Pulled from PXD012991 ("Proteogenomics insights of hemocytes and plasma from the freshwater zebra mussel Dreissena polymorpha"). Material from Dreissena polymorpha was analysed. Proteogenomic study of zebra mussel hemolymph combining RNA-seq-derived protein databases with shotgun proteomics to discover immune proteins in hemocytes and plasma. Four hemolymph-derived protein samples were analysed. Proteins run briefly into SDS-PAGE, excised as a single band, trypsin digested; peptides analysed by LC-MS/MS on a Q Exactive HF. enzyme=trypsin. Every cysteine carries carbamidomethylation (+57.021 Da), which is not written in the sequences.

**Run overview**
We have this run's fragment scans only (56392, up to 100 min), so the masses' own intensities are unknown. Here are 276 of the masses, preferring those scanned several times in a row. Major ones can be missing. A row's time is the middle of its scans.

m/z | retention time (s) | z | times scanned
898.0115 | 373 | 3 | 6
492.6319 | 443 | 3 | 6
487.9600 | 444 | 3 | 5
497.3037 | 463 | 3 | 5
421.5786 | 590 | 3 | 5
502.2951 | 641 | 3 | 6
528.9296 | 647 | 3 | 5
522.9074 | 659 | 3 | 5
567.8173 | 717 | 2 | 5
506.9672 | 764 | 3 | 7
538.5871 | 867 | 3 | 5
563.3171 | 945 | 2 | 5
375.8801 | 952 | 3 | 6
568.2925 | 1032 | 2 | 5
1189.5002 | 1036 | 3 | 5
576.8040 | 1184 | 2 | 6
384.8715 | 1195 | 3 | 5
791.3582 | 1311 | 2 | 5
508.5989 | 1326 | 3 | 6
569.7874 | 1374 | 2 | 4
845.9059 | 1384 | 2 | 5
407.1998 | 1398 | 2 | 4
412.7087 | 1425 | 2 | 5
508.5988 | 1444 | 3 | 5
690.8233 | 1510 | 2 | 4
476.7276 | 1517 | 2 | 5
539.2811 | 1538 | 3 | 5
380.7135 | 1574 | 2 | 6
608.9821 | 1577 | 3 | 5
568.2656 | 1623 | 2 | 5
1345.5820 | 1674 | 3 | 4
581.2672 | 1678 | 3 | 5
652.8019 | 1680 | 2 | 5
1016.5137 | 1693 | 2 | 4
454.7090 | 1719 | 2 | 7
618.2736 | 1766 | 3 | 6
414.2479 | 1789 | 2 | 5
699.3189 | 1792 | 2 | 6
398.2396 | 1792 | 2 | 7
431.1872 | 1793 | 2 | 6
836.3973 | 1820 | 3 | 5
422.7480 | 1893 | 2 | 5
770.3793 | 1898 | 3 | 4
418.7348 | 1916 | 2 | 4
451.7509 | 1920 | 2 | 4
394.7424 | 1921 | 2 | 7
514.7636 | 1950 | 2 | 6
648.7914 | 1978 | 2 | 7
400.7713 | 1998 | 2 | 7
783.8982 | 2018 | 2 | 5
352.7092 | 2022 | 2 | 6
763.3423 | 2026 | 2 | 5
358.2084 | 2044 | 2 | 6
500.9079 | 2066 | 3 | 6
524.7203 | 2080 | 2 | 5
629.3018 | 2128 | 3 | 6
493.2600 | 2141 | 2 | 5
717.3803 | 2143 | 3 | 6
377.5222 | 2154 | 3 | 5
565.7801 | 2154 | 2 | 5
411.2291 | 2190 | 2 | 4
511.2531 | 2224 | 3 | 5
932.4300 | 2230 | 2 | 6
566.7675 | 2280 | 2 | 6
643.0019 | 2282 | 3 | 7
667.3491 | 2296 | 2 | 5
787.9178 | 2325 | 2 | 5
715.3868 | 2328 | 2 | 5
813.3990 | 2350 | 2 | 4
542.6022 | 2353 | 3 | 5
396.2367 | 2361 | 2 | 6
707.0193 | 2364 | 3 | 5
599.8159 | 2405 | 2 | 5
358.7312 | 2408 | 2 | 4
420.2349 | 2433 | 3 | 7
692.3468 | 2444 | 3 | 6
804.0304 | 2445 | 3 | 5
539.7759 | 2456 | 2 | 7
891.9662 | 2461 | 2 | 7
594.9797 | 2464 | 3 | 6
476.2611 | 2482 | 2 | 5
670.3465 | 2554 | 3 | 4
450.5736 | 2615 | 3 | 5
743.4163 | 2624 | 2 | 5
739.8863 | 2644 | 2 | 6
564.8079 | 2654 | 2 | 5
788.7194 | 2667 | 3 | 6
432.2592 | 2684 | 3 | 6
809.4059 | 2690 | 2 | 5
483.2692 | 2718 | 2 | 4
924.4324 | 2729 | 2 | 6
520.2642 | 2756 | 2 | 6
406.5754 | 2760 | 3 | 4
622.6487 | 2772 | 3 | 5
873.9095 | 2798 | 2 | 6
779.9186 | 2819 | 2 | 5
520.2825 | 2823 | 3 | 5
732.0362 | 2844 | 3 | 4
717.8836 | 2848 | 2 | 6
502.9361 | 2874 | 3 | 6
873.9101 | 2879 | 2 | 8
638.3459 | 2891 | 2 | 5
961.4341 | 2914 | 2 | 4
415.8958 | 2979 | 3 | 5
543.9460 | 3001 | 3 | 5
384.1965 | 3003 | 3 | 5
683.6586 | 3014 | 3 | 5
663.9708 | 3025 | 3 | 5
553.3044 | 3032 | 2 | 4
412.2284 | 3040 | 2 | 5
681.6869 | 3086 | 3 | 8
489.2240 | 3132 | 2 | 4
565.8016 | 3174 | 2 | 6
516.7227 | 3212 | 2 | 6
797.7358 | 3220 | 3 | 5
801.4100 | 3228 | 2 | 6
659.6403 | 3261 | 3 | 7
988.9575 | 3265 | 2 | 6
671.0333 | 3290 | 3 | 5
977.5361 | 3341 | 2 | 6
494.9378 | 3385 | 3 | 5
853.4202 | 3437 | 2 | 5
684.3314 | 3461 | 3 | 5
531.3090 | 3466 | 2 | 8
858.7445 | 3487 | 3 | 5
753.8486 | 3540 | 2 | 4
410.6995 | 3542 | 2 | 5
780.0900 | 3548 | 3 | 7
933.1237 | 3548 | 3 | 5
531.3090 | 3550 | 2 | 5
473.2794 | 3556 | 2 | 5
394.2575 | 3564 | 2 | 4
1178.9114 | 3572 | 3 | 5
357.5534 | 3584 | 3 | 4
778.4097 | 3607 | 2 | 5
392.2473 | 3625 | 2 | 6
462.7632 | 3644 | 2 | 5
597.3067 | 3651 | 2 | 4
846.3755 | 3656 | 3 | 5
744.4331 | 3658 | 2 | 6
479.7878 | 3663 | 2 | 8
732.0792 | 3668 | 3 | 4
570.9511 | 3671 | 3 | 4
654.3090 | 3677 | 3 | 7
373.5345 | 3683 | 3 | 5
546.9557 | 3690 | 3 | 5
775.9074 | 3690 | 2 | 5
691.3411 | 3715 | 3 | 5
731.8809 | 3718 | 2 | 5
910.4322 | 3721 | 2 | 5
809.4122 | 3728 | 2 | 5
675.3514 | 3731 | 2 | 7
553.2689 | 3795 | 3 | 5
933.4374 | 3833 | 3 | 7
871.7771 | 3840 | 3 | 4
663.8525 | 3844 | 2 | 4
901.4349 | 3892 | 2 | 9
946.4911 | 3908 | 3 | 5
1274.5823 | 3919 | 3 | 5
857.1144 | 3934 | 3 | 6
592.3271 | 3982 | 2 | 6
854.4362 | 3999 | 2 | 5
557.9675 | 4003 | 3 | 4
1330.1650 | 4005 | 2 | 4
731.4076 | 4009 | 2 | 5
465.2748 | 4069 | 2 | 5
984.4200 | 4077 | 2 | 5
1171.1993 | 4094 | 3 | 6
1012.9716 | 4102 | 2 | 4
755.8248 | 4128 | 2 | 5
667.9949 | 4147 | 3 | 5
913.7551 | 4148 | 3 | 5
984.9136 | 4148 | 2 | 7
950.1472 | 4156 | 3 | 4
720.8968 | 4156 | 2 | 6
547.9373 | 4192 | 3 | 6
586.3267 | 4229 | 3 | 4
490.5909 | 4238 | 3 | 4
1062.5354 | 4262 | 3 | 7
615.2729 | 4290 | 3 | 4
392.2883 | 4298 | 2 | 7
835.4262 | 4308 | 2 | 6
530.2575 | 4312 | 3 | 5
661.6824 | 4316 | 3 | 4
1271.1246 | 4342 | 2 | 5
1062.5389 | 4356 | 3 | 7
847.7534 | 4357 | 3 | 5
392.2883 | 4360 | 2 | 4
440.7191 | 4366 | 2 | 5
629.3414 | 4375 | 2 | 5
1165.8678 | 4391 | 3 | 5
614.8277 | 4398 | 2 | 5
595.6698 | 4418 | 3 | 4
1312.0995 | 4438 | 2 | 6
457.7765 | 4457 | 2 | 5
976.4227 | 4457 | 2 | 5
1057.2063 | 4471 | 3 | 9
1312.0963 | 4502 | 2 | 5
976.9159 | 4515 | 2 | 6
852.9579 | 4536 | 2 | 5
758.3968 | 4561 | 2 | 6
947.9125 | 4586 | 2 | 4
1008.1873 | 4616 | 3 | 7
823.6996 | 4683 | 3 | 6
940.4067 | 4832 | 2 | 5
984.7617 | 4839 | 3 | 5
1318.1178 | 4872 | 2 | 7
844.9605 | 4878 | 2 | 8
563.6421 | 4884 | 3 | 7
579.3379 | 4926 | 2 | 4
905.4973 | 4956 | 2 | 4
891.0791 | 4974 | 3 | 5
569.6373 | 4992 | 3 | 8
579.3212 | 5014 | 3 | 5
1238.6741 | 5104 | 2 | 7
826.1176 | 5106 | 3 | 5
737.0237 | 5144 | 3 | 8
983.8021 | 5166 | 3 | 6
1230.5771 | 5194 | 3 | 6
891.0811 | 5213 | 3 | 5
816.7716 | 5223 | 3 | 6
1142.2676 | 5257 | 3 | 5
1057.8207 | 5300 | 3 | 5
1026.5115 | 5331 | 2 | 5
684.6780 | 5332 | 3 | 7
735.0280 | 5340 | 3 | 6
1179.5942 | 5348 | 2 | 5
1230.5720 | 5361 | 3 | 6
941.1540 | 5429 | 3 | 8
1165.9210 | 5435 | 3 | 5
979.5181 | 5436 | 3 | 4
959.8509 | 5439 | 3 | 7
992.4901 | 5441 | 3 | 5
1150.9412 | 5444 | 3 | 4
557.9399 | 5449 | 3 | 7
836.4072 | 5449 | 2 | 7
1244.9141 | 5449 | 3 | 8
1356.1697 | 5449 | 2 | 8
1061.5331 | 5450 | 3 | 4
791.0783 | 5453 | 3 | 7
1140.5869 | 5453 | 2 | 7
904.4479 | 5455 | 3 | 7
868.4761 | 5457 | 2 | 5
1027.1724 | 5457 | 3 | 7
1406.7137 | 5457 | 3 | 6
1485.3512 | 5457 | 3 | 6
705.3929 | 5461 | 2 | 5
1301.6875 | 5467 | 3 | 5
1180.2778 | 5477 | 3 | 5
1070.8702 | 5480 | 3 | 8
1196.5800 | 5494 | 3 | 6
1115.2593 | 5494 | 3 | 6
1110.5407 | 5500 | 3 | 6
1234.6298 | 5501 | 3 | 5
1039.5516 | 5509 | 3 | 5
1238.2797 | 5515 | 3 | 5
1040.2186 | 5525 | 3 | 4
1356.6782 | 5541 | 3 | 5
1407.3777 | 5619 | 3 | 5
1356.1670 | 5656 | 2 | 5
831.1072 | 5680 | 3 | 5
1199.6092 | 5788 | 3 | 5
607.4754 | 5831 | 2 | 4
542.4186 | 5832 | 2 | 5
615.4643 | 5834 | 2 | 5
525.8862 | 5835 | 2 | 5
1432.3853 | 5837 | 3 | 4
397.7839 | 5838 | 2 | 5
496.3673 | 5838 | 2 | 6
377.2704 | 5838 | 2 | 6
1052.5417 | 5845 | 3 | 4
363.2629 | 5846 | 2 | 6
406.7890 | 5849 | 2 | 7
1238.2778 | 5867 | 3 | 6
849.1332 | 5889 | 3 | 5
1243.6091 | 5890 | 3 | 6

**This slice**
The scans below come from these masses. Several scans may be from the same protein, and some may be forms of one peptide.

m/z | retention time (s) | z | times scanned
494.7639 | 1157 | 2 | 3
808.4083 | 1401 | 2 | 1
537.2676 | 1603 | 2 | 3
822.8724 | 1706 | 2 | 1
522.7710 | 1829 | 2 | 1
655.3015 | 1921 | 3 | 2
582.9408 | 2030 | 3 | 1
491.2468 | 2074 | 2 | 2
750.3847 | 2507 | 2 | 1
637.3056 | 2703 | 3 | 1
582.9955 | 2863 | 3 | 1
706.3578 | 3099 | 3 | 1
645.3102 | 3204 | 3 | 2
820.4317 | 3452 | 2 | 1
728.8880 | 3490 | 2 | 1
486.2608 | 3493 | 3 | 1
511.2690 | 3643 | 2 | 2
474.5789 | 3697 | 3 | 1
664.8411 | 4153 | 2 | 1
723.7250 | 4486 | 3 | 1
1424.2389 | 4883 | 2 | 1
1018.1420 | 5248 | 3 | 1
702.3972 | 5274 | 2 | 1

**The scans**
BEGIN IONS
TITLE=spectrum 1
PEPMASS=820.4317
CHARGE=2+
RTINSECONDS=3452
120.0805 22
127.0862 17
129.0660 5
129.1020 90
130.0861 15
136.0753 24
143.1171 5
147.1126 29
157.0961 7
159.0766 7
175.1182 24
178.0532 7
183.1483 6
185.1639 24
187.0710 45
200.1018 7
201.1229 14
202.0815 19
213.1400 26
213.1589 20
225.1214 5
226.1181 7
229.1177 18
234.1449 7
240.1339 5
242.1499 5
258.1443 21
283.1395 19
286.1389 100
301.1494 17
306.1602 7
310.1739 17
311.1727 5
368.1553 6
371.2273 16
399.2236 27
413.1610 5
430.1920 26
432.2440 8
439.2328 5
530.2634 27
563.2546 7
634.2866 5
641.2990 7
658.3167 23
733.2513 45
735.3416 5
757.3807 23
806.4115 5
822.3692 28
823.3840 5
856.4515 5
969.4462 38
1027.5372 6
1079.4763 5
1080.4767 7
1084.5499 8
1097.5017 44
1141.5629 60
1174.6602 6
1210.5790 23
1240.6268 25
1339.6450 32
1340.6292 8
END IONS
First choice: GEVLVGGGNVVQGYYK as its M+1 isotope (confidence 0.99)
Annotation: y1-H2O (129.10), y1-NH3 (130.09), imm Y (136.08), y1 (147.11), a2 (159.08), b2 (187.07), a3 (258.14), b3 (286.14), y2 (310.17), a4 (371.23), b4 (399.22), y4 (530.26), y5-NH3 (641.30), y5 (658.32), y6 (757.38), y7 (856.45), y10 (1084.55), y11 (1141.56), y12 (1240.63)

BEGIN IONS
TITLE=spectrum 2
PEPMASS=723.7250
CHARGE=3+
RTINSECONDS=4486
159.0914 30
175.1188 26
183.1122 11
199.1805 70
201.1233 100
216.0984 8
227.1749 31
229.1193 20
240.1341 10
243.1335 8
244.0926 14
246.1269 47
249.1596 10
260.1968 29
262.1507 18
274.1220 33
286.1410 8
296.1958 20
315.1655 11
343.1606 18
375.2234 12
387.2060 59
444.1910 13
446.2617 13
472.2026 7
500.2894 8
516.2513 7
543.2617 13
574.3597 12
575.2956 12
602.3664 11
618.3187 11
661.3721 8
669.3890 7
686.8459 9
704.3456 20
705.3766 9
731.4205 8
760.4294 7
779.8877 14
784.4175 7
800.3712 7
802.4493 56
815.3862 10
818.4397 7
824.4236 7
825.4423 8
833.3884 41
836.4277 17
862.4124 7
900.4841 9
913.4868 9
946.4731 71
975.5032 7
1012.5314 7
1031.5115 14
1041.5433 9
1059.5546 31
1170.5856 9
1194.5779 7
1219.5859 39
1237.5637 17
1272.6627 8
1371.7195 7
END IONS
First choice: DLGGEVVKVDLNQPMSQVLK (confidence 0.99)
Annotation: a2 (201.12), b2 (229.12), int GGE (244.09), y2 (260.20), b3 (286.14), a4 (315.17), b4 (343.16), int QPMS (444.19), b5 (472.20), int PMSQV (543.26), y5 (574.36), y7 (802.45), y8-NH3 (913.49), b18-H2O 2+ (946.47), b10 (1012.53), y11 (1272.66), y12 (1371.72)

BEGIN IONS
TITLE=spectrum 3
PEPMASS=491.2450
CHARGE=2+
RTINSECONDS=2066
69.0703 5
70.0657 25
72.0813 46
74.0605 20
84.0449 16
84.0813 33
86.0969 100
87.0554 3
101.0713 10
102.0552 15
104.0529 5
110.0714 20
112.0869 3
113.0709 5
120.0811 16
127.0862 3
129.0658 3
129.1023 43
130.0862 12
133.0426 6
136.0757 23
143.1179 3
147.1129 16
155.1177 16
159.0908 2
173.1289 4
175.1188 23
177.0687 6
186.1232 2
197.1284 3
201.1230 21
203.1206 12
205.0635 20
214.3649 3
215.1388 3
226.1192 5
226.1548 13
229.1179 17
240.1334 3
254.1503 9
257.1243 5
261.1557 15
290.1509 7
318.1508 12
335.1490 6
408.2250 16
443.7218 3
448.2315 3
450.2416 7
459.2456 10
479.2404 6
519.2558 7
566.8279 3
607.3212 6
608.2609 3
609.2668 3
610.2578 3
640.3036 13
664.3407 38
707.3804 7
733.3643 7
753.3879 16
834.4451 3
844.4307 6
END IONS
First choice: M[Oxidation]GIGAQFGGK (confidence 0.99)
Annotation: imm Q-NH3 (84.04), imm K-NH3 (84.08), imm L/I (86.10), imm Q (101.07), imm M (104.05), imm F (120.08), y1-H2O (129.10), y1-NH3 (130.09), y1 (147.11), a2 (177.07), y2-H2O (186.12), b2 (205.06), b3-CH4SO (254.15), int GAQ (257.12), y3 (261.16), a3 (290.15), b3 (318.15), y4 (408.23), prec-CH4SO 2+ (459.25), y5-NH3 (519.26), y6 (607.32), y7 (664.34), y9 (834.45)

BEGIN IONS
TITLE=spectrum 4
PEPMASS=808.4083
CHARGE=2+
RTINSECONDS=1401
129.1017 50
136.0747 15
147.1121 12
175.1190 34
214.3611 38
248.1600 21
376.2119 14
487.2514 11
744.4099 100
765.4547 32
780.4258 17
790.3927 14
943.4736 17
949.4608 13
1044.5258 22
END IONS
First choice: GGGSANKTYLYQQTK (confidence 0.99)
Annotation: y1-H2O (129.10), imm Y (136.07), y1 (147.11), y2 (248.16), y3 (376.21), y4-NH3 (487.25), y6 (780.43), y7 (943.47), b10 (949.46), y8 (1044.53)

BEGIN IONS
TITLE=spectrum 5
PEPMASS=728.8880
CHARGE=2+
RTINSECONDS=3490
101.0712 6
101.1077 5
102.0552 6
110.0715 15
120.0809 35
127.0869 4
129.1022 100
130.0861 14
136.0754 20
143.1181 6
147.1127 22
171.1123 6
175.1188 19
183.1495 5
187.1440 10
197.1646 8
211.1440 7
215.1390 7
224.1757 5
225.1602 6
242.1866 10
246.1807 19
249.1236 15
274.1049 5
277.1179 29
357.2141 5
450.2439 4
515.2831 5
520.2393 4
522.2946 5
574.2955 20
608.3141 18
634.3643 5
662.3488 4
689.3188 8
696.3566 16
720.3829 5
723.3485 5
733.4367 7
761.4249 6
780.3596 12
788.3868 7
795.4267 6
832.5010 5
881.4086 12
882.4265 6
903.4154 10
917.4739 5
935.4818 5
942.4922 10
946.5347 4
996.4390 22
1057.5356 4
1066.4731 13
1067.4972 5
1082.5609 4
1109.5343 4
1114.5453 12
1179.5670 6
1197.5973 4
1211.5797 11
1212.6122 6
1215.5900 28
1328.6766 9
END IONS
First choice: KLTGDFVSSFEVK (confidence 0.99)
Annotation: a1 (101.11), imm E (102.06), imm F (120.08), y1-H2O (129.10), y1-NH3 (130.09), y1 (147.11), b2-H2O (224.18), b2-NH3 (225.16), b2 (242.19), y2 (246.18), int TGD (274.10), y3-H2O (357.21), b5 (515.28), y4 (522.29), b6 (662.35), y6 (696.36), prec-NH3 2+ (720.38), b7 (761.42), y7 (795.43), b9-H2O (917.47), b9 (935.48), y8 (942.49), y9 (1057.54), b10 (1082.56), y10 (1114.55), y11-H2O (1197.60), b11 (1211.58), y11 (1215.59), y12 (1328.68)
Further peaks fit a co-eluting peptide: FEIYDVDSPSQR [z=2] - y1 (175.12), b2 (277.12), y5 (574.30), y6 (689.32), y7 (788.39), y8 (903.42), b9 (1066.47), y10 (1179.57)

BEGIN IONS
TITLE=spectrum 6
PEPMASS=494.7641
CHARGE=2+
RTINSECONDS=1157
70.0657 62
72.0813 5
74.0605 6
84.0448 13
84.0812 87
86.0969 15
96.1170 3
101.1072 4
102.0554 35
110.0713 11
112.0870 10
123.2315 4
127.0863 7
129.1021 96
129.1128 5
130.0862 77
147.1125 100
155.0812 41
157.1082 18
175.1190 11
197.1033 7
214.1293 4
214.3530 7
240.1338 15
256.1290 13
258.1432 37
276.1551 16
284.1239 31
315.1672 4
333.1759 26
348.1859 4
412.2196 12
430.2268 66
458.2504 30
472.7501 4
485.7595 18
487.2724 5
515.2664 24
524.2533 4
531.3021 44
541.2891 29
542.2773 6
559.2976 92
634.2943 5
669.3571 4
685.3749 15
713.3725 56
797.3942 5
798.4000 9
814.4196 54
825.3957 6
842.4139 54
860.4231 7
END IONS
First choice: RGPFTPGEK (confidence 0.99)
Annotation: imm P (70.07), imm T (74.06), imm E-H2O (84.04), imm K-NH3 (84.08), imm K (101.11), imm E (102.06), imm R-NH3 (112.09), int GP-CO (127.09), y1-H2O (129.10), a1 (129.11), y1-NH3 (130.09), y1 (147.11), int GP (155.08), b2-NH3 (197.10), b2 (214.13), int TPG (256.13), y2-H2O (258.14), y2 (276.16), int PGE (284.12), y3-H2O (315.17), y3 (333.18), b7-H2O 2+ (348.19), y4-H2O (412.22), y4 (430.23), b4 (458.25), prec-H2O 2+ (485.76), a5 (531.30), b5-H2O (541.29), b5 (559.30), a7 (685.37), b7 (713.37), a8 (814.42), b8 (842.41)

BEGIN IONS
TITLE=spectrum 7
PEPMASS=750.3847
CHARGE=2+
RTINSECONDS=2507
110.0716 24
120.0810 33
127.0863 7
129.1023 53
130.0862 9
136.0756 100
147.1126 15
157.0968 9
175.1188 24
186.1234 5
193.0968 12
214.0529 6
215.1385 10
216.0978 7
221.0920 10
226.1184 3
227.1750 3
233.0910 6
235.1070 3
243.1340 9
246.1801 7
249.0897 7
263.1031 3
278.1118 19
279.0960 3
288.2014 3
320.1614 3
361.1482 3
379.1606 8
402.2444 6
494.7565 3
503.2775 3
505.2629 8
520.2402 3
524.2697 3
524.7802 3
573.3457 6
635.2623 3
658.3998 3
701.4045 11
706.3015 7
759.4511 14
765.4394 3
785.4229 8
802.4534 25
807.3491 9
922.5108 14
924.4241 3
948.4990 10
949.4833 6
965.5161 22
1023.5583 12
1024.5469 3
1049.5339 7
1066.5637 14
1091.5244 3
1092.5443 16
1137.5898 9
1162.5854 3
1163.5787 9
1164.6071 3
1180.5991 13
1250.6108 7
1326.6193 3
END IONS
First choice: GVYNTYTQK[Carbamyl]NLR (confidence 0.90)
Annotation: a2 (129.10), imm Y (136.08), b2 (157.10), y1 (175.12), int NT (216.10), int YN (278.11), y2 (288.20), b3 (320.16), int YNT-H2O (361.15), int YNT (379.16), y3 (402.24), y8-H2O 2+ (524.78), y4 (573.35), y5 (701.40), y6-NH3 (785.42), y6 (802.45), y7 (965.52), y8-NH3 (1049.53), y8 (1066.56), y9-H2O (1162.59), y9-NH3 (1163.58), y9 (1180.60)

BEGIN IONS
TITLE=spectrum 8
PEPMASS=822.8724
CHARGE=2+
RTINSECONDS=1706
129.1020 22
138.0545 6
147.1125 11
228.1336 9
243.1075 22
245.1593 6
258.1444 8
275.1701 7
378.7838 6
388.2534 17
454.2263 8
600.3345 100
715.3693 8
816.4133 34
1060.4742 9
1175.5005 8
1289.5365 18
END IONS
First choice: INQNDDETDPDLQK (confidence 0.99)
Annotation: y1-H2O (129.10), y1 (147.11), b2 (228.13), int NQ (243.11), y2-NH3 (258.14), y2 (275.17), y3 (388.25), int PDLQ (454.23), y5 (600.33), y7 (816.41), y9 (1060.47), y10 (1175.50), y11 (1289.54)

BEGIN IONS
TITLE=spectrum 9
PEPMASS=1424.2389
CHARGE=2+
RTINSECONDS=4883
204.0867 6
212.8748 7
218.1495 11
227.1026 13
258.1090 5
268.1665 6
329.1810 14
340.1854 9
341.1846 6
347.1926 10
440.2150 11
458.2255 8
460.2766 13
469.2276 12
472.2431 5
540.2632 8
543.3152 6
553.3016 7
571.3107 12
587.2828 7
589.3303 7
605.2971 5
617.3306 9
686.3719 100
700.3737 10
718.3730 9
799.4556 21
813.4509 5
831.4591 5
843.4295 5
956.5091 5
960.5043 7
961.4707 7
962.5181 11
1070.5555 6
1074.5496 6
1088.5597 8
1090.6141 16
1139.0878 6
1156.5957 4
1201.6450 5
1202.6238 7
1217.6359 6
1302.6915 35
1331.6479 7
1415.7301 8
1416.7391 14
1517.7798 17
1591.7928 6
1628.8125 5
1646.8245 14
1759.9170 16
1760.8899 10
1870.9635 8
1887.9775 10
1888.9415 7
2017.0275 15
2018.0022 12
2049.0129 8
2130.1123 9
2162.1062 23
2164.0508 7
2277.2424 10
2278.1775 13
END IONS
First choice: ITAEGVFLEQLETNPDKYLPEIEAK (confidence 0.99)
Annotation: y2 (218.15), int PE (227.10), int EQ (258.11), b3-H2O (268.17), y3-H2O (329.18), int LPE (340.19), int PDK (341.18), y3 (347.19), int LETN (458.23), y4 (460.28), int PEIE (469.23), b5 (472.24), int PEIEA (540.26), a6 (543.32), b6-H2O (553.30), b6 (571.31), int PDKYL (617.33), y6 (686.37), b7-H2O (700.37), b7 (718.37), y7 (799.46), b8-H2O (813.45), b8 (831.46), b9 (960.50), y8 (962.52), b10-H2O (1070.56), b10 (1088.56), y9 (1090.61), y19 2+ (1139.09), b11 (1201.65), y11 (1302.69), prec-NH3 2+ (1415.73), y12 (1416.74), y13 (1517.78), y14-H2O (1628.81), y14 (1646.82), y15 (1759.92), y16-NH3 (1870.96), y16 (1887.98), y17 (2017.03), b18 (2049.01), y18 (2130.11), b19 (2162.11)

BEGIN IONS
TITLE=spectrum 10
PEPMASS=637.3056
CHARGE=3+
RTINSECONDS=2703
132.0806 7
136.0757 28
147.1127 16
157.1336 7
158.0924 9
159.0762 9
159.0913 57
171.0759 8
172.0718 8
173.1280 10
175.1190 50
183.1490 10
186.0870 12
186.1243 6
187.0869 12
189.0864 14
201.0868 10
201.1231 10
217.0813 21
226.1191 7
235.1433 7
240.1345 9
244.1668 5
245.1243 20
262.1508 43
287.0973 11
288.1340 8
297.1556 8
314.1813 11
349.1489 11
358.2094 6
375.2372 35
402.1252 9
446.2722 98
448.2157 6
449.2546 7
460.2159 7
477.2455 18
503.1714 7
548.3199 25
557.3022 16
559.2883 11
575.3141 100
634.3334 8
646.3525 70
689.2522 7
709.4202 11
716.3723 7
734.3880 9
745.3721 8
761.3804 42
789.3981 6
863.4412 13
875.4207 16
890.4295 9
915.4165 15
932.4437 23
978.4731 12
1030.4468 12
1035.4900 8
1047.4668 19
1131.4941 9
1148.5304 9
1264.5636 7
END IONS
First choice: KGQYVWTDGNDAEAISR (confidence 0.99)
Annotation: imm Y (136.08), y1-NH3 (158.09), imm W (159.09), int GN (172.07), int IS-CO (173.13), y1 (175.12), int GQ (186.09), b2 (186.12), int TD-CO (189.09), int AE (201.09), int IS (201.12), int TD (217.08), y2-NH3 (245.12), y2 (262.15), int DGN (287.10), int WT (288.13), b3-NH3 (297.16), b3 (314.18), int GQY (349.15), y3-NH3 (358.21), y3 (375.24), int DGND (402.13), y4 (446.27), int GQYV (448.22), b4-NH3 (460.22), b4 (477.25), y5-H2O (557.30), b5-NH3 (559.29), y5 (575.31), y6 (646.35), b6-NH3 (745.37), y7 (761.38), b7 (863.44), y8 (875.42), y9-NH3 (915.42), y9 (932.44), b8 (978.47), y10-NH3 (1030.45), b9 (1035.49), y10 (1047.47), y11-NH3 (1131.49), y11 (1148.53), b11 (1264.56)

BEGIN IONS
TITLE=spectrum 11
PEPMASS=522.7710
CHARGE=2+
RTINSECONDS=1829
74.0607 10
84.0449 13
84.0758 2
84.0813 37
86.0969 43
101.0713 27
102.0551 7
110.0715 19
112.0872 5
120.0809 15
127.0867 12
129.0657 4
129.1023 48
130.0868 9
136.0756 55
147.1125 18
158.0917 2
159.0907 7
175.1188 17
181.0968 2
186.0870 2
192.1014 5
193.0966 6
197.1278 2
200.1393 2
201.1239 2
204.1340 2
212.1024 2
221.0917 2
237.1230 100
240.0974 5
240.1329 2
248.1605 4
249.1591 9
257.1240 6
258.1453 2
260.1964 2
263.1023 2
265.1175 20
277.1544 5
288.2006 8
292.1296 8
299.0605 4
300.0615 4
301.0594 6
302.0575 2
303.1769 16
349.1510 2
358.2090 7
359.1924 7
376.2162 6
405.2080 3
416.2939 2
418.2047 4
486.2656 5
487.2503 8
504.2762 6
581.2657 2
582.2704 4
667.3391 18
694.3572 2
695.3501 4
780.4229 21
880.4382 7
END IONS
Against scan 4, this peptide measures about 571.27 Da lighter. Recurring here: that scan's y1, y2, y3 and y6.
First choice: TYLYQQTK (confidence 0.99)
Annotation: a1 (74.06), imm Q-NH3 (84.04), imm K-NH3 (84.08), imm L/I (86.10), imm Q (101.07), y1-H2O (129.10), y1-NH3 (130.09), imm Y (136.08), y1 (147.11), a2 (237.12), y2 (248.16), int YL-CO (249.16), int QQ (257.12), b2 (265.12), int YL (277.15), int YQ (292.13), y3-H2O (358.21), y3-NH3 (359.19), y3 (376.22), y4-H2O (486.27), y4-NH3 (487.25), y4 (504.28), y5 (667.34), y6 (780.42)

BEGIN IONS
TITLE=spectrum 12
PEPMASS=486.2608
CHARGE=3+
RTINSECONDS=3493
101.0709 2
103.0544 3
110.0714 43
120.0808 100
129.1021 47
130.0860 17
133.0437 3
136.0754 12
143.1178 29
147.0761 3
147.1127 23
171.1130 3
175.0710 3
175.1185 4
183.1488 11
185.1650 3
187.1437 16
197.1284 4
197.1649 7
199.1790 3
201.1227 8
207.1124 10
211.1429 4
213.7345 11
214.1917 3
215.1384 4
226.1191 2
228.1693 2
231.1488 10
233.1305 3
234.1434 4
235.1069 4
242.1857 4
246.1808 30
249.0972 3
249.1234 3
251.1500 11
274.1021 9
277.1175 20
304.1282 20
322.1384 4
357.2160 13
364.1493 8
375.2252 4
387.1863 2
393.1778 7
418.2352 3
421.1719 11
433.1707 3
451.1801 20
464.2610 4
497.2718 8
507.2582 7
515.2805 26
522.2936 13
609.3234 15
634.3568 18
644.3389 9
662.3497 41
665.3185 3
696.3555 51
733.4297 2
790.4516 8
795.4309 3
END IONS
Same neutral mass as scan 5, at another charge and at about the same time. Shared peaks include that scan's b2, b5, b6, y1, y2, y4, y6 and y7.
First choice: KLTGDFVSSFEVK (confidence 0.99)
Annotation: imm F (120.08), y1-H2O (129.10), y1-NH3 (130.09), int SS-CO (147.08), y1 (147.11), int SS (175.07), int LT-CO (187.14), int LT-H2O (197.13), int SF-CO (207.11), a2 (214.19), int LT (215.14), y2-H2O (228.17), int SF (235.11), b2 (242.19), y2 (246.18), int FE-CO (249.12), int TGD (274.10), int FE (277.12), int SSF-H2O (304.13), int SSF (322.14), y3-H2O (357.22), int SFE (364.15), y3 (375.23), int LTGD (387.19), int TGDF (421.17), int SSFE (451.18), b5-H2O (497.27), b5 (515.28), y4 (522.29), y5 (609.32), a6 (634.36), b6-H2O (644.34), b6 (662.35), y6 (696.36), y7 (795.43)

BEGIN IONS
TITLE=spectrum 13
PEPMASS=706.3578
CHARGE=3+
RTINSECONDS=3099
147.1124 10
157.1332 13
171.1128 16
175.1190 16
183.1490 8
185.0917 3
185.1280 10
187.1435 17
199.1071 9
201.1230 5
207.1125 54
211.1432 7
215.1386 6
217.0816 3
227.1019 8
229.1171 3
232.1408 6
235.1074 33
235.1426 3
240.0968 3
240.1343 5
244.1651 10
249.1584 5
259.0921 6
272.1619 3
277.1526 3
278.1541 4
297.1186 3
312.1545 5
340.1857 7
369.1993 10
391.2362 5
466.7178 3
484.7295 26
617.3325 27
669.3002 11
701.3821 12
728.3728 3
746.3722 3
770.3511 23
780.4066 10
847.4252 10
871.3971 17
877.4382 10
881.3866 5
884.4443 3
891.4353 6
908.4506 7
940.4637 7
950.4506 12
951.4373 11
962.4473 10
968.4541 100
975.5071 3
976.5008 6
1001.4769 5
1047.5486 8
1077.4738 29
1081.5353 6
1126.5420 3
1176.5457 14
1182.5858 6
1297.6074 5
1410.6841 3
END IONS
First choice: LASTKYLDTLHTTGNEHGR as its M+3 isotope (confidence 0.90)
Annotation: a2 (157.13), y1 (175.12), b2 (185.13), y2 (232.14), a3 (244.17), b3 (272.16), y3 (369.20), y6 (669.30), y7 (770.35), y8 (871.40), b9-H2O (975.51), b9-NH3 (976.50)

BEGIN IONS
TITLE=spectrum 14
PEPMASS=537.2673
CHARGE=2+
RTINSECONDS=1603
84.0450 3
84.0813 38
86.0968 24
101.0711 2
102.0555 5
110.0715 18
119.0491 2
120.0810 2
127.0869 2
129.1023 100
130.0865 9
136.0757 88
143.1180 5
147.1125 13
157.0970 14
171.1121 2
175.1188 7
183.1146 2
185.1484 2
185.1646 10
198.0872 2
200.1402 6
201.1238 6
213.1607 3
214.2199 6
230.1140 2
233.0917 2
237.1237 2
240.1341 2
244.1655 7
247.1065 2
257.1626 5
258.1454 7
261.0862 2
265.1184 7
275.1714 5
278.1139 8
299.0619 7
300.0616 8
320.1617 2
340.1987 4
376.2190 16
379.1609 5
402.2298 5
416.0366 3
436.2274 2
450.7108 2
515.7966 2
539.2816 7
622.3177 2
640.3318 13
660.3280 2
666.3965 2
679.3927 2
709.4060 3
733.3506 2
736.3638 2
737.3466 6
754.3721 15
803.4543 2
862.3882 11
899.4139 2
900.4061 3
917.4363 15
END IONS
Compared with scan 7, this peptide measures about 426.23 Da lighter. The peaks in common include scan 7's b2 and b3. Shifted by that mass: scan 7's y4 to 147.11 (y1 here), y5 to 275.17 (y2 here), y6 to 376.22 (y3 here), y7 to 539.28 (y4 here), y8 to 640.33 (y5 here).
First choice: GVYNTYTQK (confidence 0.99)
Annotation: imm Q-NH3 (84.05), imm K-NH3 (84.08), imm Q (101.07), a2 (129.10), y1-NH3 (130.09), imm Y (136.08), y1 (147.11), b2 (157.10), int TQ (230.11), int TY-CO (237.12), int TY-H2O (247.11), y2-H2O (257.16), y2-NH3 (258.15), int TY (265.12), y2 (275.17), int YN (278.11), b3 (320.16), y3 (376.22), int YNT (379.16), y7-NH3 2+ (450.71), y4 (539.28), y5-H2O (622.32), y5 (640.33), y6-H2O (736.36), y6-NH3 (737.35), y6 (754.37), y7-NH3 (900.41), y7 (917.44)

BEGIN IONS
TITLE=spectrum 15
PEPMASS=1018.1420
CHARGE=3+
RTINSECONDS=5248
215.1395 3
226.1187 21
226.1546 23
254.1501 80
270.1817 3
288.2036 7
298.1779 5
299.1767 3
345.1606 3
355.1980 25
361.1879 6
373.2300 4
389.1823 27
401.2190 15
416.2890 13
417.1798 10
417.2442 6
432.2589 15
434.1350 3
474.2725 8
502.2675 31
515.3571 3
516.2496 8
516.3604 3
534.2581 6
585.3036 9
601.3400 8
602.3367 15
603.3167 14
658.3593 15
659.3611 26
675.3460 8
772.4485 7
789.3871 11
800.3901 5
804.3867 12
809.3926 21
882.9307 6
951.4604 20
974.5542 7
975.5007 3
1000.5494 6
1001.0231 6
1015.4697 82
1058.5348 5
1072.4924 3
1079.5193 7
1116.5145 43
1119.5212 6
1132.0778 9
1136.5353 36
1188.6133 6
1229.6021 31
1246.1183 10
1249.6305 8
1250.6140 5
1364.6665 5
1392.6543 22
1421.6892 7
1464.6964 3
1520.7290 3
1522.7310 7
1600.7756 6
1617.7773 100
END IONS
First choice: ADFTVIDGLQYFCTGDIGQFEQDGSLR (confidence 0.90)
Annotation: y2 (288.20), b4-H2O (417.18), y4 (432.26), b5-H2O (516.25), b5 (534.26), y6 (675.35), y7 (804.39), y8 (951.46), y9 (1079.52), y10-NH3 (1119.52), y10 (1136.54), y11 (1249.63), y12 (1364.67), y13 (1421.69), y14 (1522.73)

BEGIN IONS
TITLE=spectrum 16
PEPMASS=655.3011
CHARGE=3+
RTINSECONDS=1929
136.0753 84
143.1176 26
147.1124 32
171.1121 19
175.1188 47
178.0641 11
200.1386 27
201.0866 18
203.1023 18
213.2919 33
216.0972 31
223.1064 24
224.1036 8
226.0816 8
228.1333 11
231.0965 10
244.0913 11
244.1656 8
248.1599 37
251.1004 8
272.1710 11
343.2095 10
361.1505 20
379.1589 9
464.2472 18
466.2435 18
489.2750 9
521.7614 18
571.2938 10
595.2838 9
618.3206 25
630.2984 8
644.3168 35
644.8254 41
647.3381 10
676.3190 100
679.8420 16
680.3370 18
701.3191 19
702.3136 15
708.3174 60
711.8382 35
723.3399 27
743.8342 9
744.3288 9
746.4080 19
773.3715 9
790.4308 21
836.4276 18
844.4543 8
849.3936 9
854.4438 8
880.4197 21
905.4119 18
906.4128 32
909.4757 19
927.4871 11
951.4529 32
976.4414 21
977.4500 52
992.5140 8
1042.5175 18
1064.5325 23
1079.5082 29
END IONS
First choice: YSQVAPM[Oxidation]DM[Oxidation]YKEVNTR (confidence 0.99)
Annotation: imm Y (136.08), y1 (175.12), a2 (223.11), b2 (251.10), b3-H2O (361.15), b3 (379.16), y4 (489.28), y5 (618.32), y11-CH4SO 2+ (676.32), y11 2+ (708.32), y12-CH4SO 2+ (711.84), y12 2+ (743.83), y6 (746.41), y7 (909.48), y8-CH4SO (992.51)

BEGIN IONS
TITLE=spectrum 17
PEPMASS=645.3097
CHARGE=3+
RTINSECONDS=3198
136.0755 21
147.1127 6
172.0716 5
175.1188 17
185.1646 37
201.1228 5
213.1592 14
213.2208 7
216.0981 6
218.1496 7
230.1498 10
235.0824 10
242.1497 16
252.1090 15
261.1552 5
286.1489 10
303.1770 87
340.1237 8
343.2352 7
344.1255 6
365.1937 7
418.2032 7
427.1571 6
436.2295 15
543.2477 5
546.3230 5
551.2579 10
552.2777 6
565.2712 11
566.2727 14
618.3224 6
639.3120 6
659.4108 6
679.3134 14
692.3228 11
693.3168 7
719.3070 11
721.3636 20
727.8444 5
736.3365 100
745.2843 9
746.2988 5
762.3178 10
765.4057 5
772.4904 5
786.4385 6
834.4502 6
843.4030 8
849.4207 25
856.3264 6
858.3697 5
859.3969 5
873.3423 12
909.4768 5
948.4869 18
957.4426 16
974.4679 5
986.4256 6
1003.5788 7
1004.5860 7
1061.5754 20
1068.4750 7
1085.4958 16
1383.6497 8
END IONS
First choice: YSQVAPMDMYKEVNTR as its M+2 isotope (confidence 0.70) / other (confidence 0.30)
Annotation: imm Y (136.08), y1 (175.12), y6-NH3 2+ (365.19), y5 (618.32), y11 2+ (692.32), y12 2+ (727.84), y7 (909.48), y11 (1383.65)

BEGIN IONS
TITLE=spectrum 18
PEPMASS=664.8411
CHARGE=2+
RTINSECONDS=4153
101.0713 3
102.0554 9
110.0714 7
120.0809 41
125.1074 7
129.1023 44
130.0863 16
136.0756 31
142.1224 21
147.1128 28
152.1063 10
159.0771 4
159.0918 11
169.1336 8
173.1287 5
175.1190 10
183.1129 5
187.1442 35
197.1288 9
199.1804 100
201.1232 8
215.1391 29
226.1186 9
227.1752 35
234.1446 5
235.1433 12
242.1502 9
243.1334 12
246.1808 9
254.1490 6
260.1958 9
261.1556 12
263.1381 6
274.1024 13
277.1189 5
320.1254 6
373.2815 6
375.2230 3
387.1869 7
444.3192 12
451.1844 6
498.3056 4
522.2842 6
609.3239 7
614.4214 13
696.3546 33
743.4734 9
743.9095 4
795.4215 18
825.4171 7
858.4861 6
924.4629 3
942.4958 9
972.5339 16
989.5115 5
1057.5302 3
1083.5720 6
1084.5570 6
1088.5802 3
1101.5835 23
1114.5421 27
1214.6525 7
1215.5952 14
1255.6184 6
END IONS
Against scan 12, the neutral mass is about 128.09 Da lighter. Shared peaks include that scan's y1, y2, y3, y5, y6 and y7. Shifted by that mass: that scan's b5 to 387.19 (b4 here).
First choice: LTGDFVSSFEVK (confidence 0.99)
Annotation: imm E (102.06), imm F (120.08), y1-H2O (129.10), y1-NH3 (130.09), y1 (147.11), a2 (187.14), b2-H2O (197.13), b2 (215.14), y2 (246.18), b3-H2O (254.15), int TGD (274.10), int GDF (320.13), y3 (375.22), b4 (387.19), int SSFE (451.18), y5 (609.32), y6 (696.35), y7 (795.42), y8 (942.50), y9 (1057.53), y10 (1114.54), y11 (1215.60)

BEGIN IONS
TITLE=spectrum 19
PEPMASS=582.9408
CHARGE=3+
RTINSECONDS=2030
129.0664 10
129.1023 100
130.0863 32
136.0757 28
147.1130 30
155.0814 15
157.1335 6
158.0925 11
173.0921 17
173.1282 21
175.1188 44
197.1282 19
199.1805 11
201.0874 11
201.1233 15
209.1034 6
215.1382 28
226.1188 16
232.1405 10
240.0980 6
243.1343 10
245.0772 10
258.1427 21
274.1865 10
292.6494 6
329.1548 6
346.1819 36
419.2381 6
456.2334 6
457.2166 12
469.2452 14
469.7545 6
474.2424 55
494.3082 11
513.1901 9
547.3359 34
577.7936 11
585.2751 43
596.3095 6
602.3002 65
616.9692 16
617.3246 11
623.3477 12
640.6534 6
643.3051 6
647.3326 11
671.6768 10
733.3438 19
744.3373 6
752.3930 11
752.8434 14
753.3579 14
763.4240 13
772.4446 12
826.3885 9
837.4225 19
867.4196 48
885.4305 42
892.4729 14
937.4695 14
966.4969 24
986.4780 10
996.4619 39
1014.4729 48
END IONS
First choice: ELLREEDEMQQNGR (confidence 0.99)
Annotation: y1-NH3 (158.09), y1 (175.12), a2 (215.14), y2 (232.14), b2 (243.13), int ED (245.08), y3-NH3 (329.15), y3 (346.18), y4-H2O (456.23), y4-NH3 (457.22), y4 (474.24), b4-H2O (494.31), y5-NH3 (585.28), y5 (602.30), b5-H2O (623.35), y6 (733.34), y12-NH3 2+ (744.34), b6-H2O (752.39), y12 2+ (752.84), b7-H2O (867.42), b7 (885.43), a8 (986.48), b8-H2O (996.46), b8 (1014.47)

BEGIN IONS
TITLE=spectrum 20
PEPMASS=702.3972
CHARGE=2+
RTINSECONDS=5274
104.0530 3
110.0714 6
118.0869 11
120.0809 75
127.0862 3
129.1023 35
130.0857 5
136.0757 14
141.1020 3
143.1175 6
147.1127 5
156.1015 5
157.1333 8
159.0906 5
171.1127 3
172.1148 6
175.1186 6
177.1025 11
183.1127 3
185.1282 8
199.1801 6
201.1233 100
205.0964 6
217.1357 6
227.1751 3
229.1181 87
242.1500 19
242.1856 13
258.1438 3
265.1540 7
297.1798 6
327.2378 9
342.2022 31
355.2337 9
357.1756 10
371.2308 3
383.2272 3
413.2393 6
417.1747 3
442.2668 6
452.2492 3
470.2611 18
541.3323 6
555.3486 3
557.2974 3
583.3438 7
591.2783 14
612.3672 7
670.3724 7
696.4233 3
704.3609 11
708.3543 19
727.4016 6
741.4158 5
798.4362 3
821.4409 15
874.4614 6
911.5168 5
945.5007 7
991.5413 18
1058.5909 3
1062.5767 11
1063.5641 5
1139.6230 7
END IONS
First choice: DILAGILKEEGFV (confidence 0.90)
Annotation: y1 (118.09), imm F (120.08), int GI-CO (143.12), int LA-CO (157.13), int GI (171.11), int GF-CO (177.10), int LA (185.13), int IL-CO (199.18), a2 (201.12), int GF (205.10), int IL (227.18), b2 (229.12), int LAG (242.15), int LK (242.19), int KE (258.14), y2 (265.15), b3 (342.20), int ILAG (355.23), int LKE (371.23), b4 (413.24), a5 (442.27), b5-H2O (452.25), b5 (470.26), a6 (555.35), b6 (583.34), b7 (696.42), y6 (708.35), y7 (821.44), y9 (991.54), y10 (1062.58), b11 (1139.62)

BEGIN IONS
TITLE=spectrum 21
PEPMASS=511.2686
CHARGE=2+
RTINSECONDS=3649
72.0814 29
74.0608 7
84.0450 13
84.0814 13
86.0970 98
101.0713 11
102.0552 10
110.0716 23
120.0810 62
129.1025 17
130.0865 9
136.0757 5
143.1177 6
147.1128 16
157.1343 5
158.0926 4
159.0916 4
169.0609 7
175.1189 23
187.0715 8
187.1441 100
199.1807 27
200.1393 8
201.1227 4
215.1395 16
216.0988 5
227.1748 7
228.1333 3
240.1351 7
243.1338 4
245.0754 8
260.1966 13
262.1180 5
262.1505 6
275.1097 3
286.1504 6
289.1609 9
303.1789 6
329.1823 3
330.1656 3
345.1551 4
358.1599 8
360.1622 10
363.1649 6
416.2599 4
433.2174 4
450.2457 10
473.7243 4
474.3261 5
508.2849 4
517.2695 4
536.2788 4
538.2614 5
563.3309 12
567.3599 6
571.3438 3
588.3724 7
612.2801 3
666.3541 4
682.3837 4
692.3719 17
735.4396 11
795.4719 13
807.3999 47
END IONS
First choice: TLDELFQR (confidence 0.99)
Annotation: a1 (74.06), imm E-H2O (84.05), imm L/I (86.10), imm Q (101.07), imm E (102.06), imm F (120.08), y1-NH3 (158.09), y1 (175.12), a2 (187.14), b2 (215.14), int EL (243.13), int DE (245.08), y2-NH3 (286.15), y2 (303.18), b3 (330.17), int LDE (358.16), y3-NH3 (433.22), y3 (450.25), y4 (563.33), y5 (692.37), y6 (807.40)

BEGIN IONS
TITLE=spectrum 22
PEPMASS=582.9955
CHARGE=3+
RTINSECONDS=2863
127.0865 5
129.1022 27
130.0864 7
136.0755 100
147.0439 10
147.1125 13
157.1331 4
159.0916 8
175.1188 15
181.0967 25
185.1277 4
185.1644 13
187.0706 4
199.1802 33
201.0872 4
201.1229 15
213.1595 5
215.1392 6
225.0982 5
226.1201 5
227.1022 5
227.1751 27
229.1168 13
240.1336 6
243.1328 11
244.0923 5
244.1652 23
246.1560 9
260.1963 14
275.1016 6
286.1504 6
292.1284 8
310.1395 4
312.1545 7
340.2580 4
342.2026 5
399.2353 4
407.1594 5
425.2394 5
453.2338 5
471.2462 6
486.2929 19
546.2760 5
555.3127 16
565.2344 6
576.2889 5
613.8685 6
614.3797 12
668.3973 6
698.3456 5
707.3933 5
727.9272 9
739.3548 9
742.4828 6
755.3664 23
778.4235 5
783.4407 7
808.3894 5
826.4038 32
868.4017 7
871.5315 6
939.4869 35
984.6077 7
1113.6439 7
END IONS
First choice: YQDILELEKKPEIK as its M+1 isotope (confidence 0.99)
Annotation: y1-H2O (129.10), y1-NH3 (130.09), imm Y (136.08), y1 (147.11), y2 (260.20), b2-NH3 (275.10), b2 (292.13), int DIL (342.20), b3 (407.16), int DILE (471.25), y4 (486.29), y10 2+ (613.87), y5 (614.38), y12 2+ (727.93), y6 (742.48), y13-NH3 2+ (783.44), y7 (871.53), y8 (984.61), y9 (1113.64)

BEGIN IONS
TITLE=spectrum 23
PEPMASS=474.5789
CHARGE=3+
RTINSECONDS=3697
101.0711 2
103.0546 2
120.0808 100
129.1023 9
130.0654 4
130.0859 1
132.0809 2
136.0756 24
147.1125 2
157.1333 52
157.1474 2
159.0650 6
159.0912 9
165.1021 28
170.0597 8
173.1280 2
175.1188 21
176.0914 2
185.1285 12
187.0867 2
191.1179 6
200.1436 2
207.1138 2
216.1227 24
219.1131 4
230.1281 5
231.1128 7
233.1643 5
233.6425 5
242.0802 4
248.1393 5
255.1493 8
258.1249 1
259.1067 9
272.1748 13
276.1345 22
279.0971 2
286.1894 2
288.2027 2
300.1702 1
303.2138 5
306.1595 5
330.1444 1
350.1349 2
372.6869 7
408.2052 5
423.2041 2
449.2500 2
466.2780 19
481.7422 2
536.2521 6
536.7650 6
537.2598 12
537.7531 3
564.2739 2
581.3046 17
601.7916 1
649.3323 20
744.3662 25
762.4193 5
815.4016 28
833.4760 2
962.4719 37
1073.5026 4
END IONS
First choice: ALFQFAYDYKR (confidence 0.99)
Annotation: imm Q (101.07), imm F (120.08), imm Y (136.08), a2 (157.13), y1 (175.12), b2 (185.13), int FA-CO (191.12), int FA (219.11), y3 2+ (233.64), int FQ-CO (248.14), int FQ (276.13), int YD (279.10), y2-NH3 (286.19), y2 (303.21), int AYD (350.13), y5 2+ (372.69), y6 2+ (408.21), int FQF (423.20), y3-NH3 (449.25), y3 (466.28), y7 2+ (481.74), y8-H2O 2+ (536.77), y8-NH3 2+ (537.26), y4-NH3 (564.27), y4 (581.30), y5 (744.37), y6 (815.40), y7 (962.47), y8-NH3 (1073.50)

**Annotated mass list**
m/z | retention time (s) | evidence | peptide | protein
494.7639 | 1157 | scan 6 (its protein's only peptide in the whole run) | RGPFTPGEK | Succinate dehydrogenase [ubiquinone] cytochrome b small subunit (A0A9D4ITK5) (rests on one peptide)
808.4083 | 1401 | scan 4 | GGGSANKTYLYQQTK | fumarate hydratase (A0A9D3Y1U5)
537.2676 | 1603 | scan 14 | GVYNTYTQK | fumarate hydratase (A0A9D3Y1U5)
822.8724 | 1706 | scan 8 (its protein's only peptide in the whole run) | INQNDDETDPDLQK | Ubiquitin-like domain-containing protein (A0A9D4D8V0) (rests on one peptide)
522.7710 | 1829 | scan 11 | TYLYQQTK | fumarate hydratase (A0A9D3Y1U5)
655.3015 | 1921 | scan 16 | YSQVAPM[Oxidation]DM[Oxidation]YKEVNTR | fumarate hydratase (A0A9D3Y1U5)
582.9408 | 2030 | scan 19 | ELLREEDEMQQNGR | long-chain-fatty-acid--CoA ligase (A0A9D4GAP9)
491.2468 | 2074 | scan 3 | M[Oxidation]GIGAQFGGK | fumarate hydratase (A0A9D3Y1U5)
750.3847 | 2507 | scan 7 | GVYNTYTQK[Carbamyl]NLR | fumarate hydratase (A0A9D3Y1U5)
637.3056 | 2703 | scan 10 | KGQYVWTDGNDAEAISR | fumarate hydratase (A0A9D3Y1U5)
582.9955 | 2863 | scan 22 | YQDILELEKKPEIK as its M+1 isotope | fumarate hydratase (A0A9D3Y1U5)
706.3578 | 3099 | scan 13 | LASTKYLDTLHTTGNEHGR as its M+3 isotope | fumarate hydratase (A0A9D3Y1U5)
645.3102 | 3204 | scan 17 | YSQVAPMDMYKEVNTR as its M+2 isotope (uncertain) | fumarate hydratase (A0A9D3Y1U5), if the peptide is right
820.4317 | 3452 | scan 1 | GEVLVGGGNVVQGYYK as its M+1 isotope | long-chain-fatty-acid--CoA ligase (A0A9D4GAP9)
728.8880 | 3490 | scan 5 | KLTGDFVSSFEVK | fumarate hydratase (A0A9D3Y1U5)
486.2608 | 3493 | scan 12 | KLTGDFVSSFEVK | fumarate hydratase (A0A9D3Y1U5)
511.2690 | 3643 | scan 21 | TLDELFQR | long-chain-fatty-acid--CoA ligase (A0A9D4GAP9)
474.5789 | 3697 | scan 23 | ALFQFAYDYKR | long-chain-fatty-acid--CoA ligase (A0A9D4GAP9)
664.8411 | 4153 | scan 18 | LTGDFVSSFEVK | fumarate hydratase (A0A9D3Y1U5)
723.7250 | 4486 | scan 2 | DLGGEVVKVDLNQPMSQVLK | fumarate hydratase (A0A9D3Y1U5)
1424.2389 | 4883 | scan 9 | ITAEGVFLEQLETNPDKYLPEIEAK | fumarate hydratase (A0A9D3Y1U5)
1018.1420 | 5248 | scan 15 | ADFTVIDGLQYFCTGDIGQFEQDGSLR | long-chain-fatty-acid--CoA ligase (A0A9D4GAP9)
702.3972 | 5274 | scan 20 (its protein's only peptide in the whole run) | DILAGILKEEGFV | 4-hydroxy-2-oxoglutarate aldolase, mitochondrial (A0A9D4F269) (rests on one peptide)

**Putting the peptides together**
- Scans 1, 15, 19, 21 and 23: 5 peptides of long-chain-fatty-acid--CoA ligase (DPMN_141813, A0A9D4GAP9). These scans cover residues 76-83, 98-111, 398-408, 517-532 and 539-565 of its 711 residues.
- Scans 2, 3, 4, 5, 7, 9, 10, 11, 12, 13, 14, 16, 18 and 22: 13 peptides of fumarate hydratase (DPMN_191874, A0A9D3Y1U5). These scans cover residues 37-50, 53-65, 147-191, 216-230, 277-295, 313-322 and 358-402 of its 571 residues. Scan 17 may belong here too.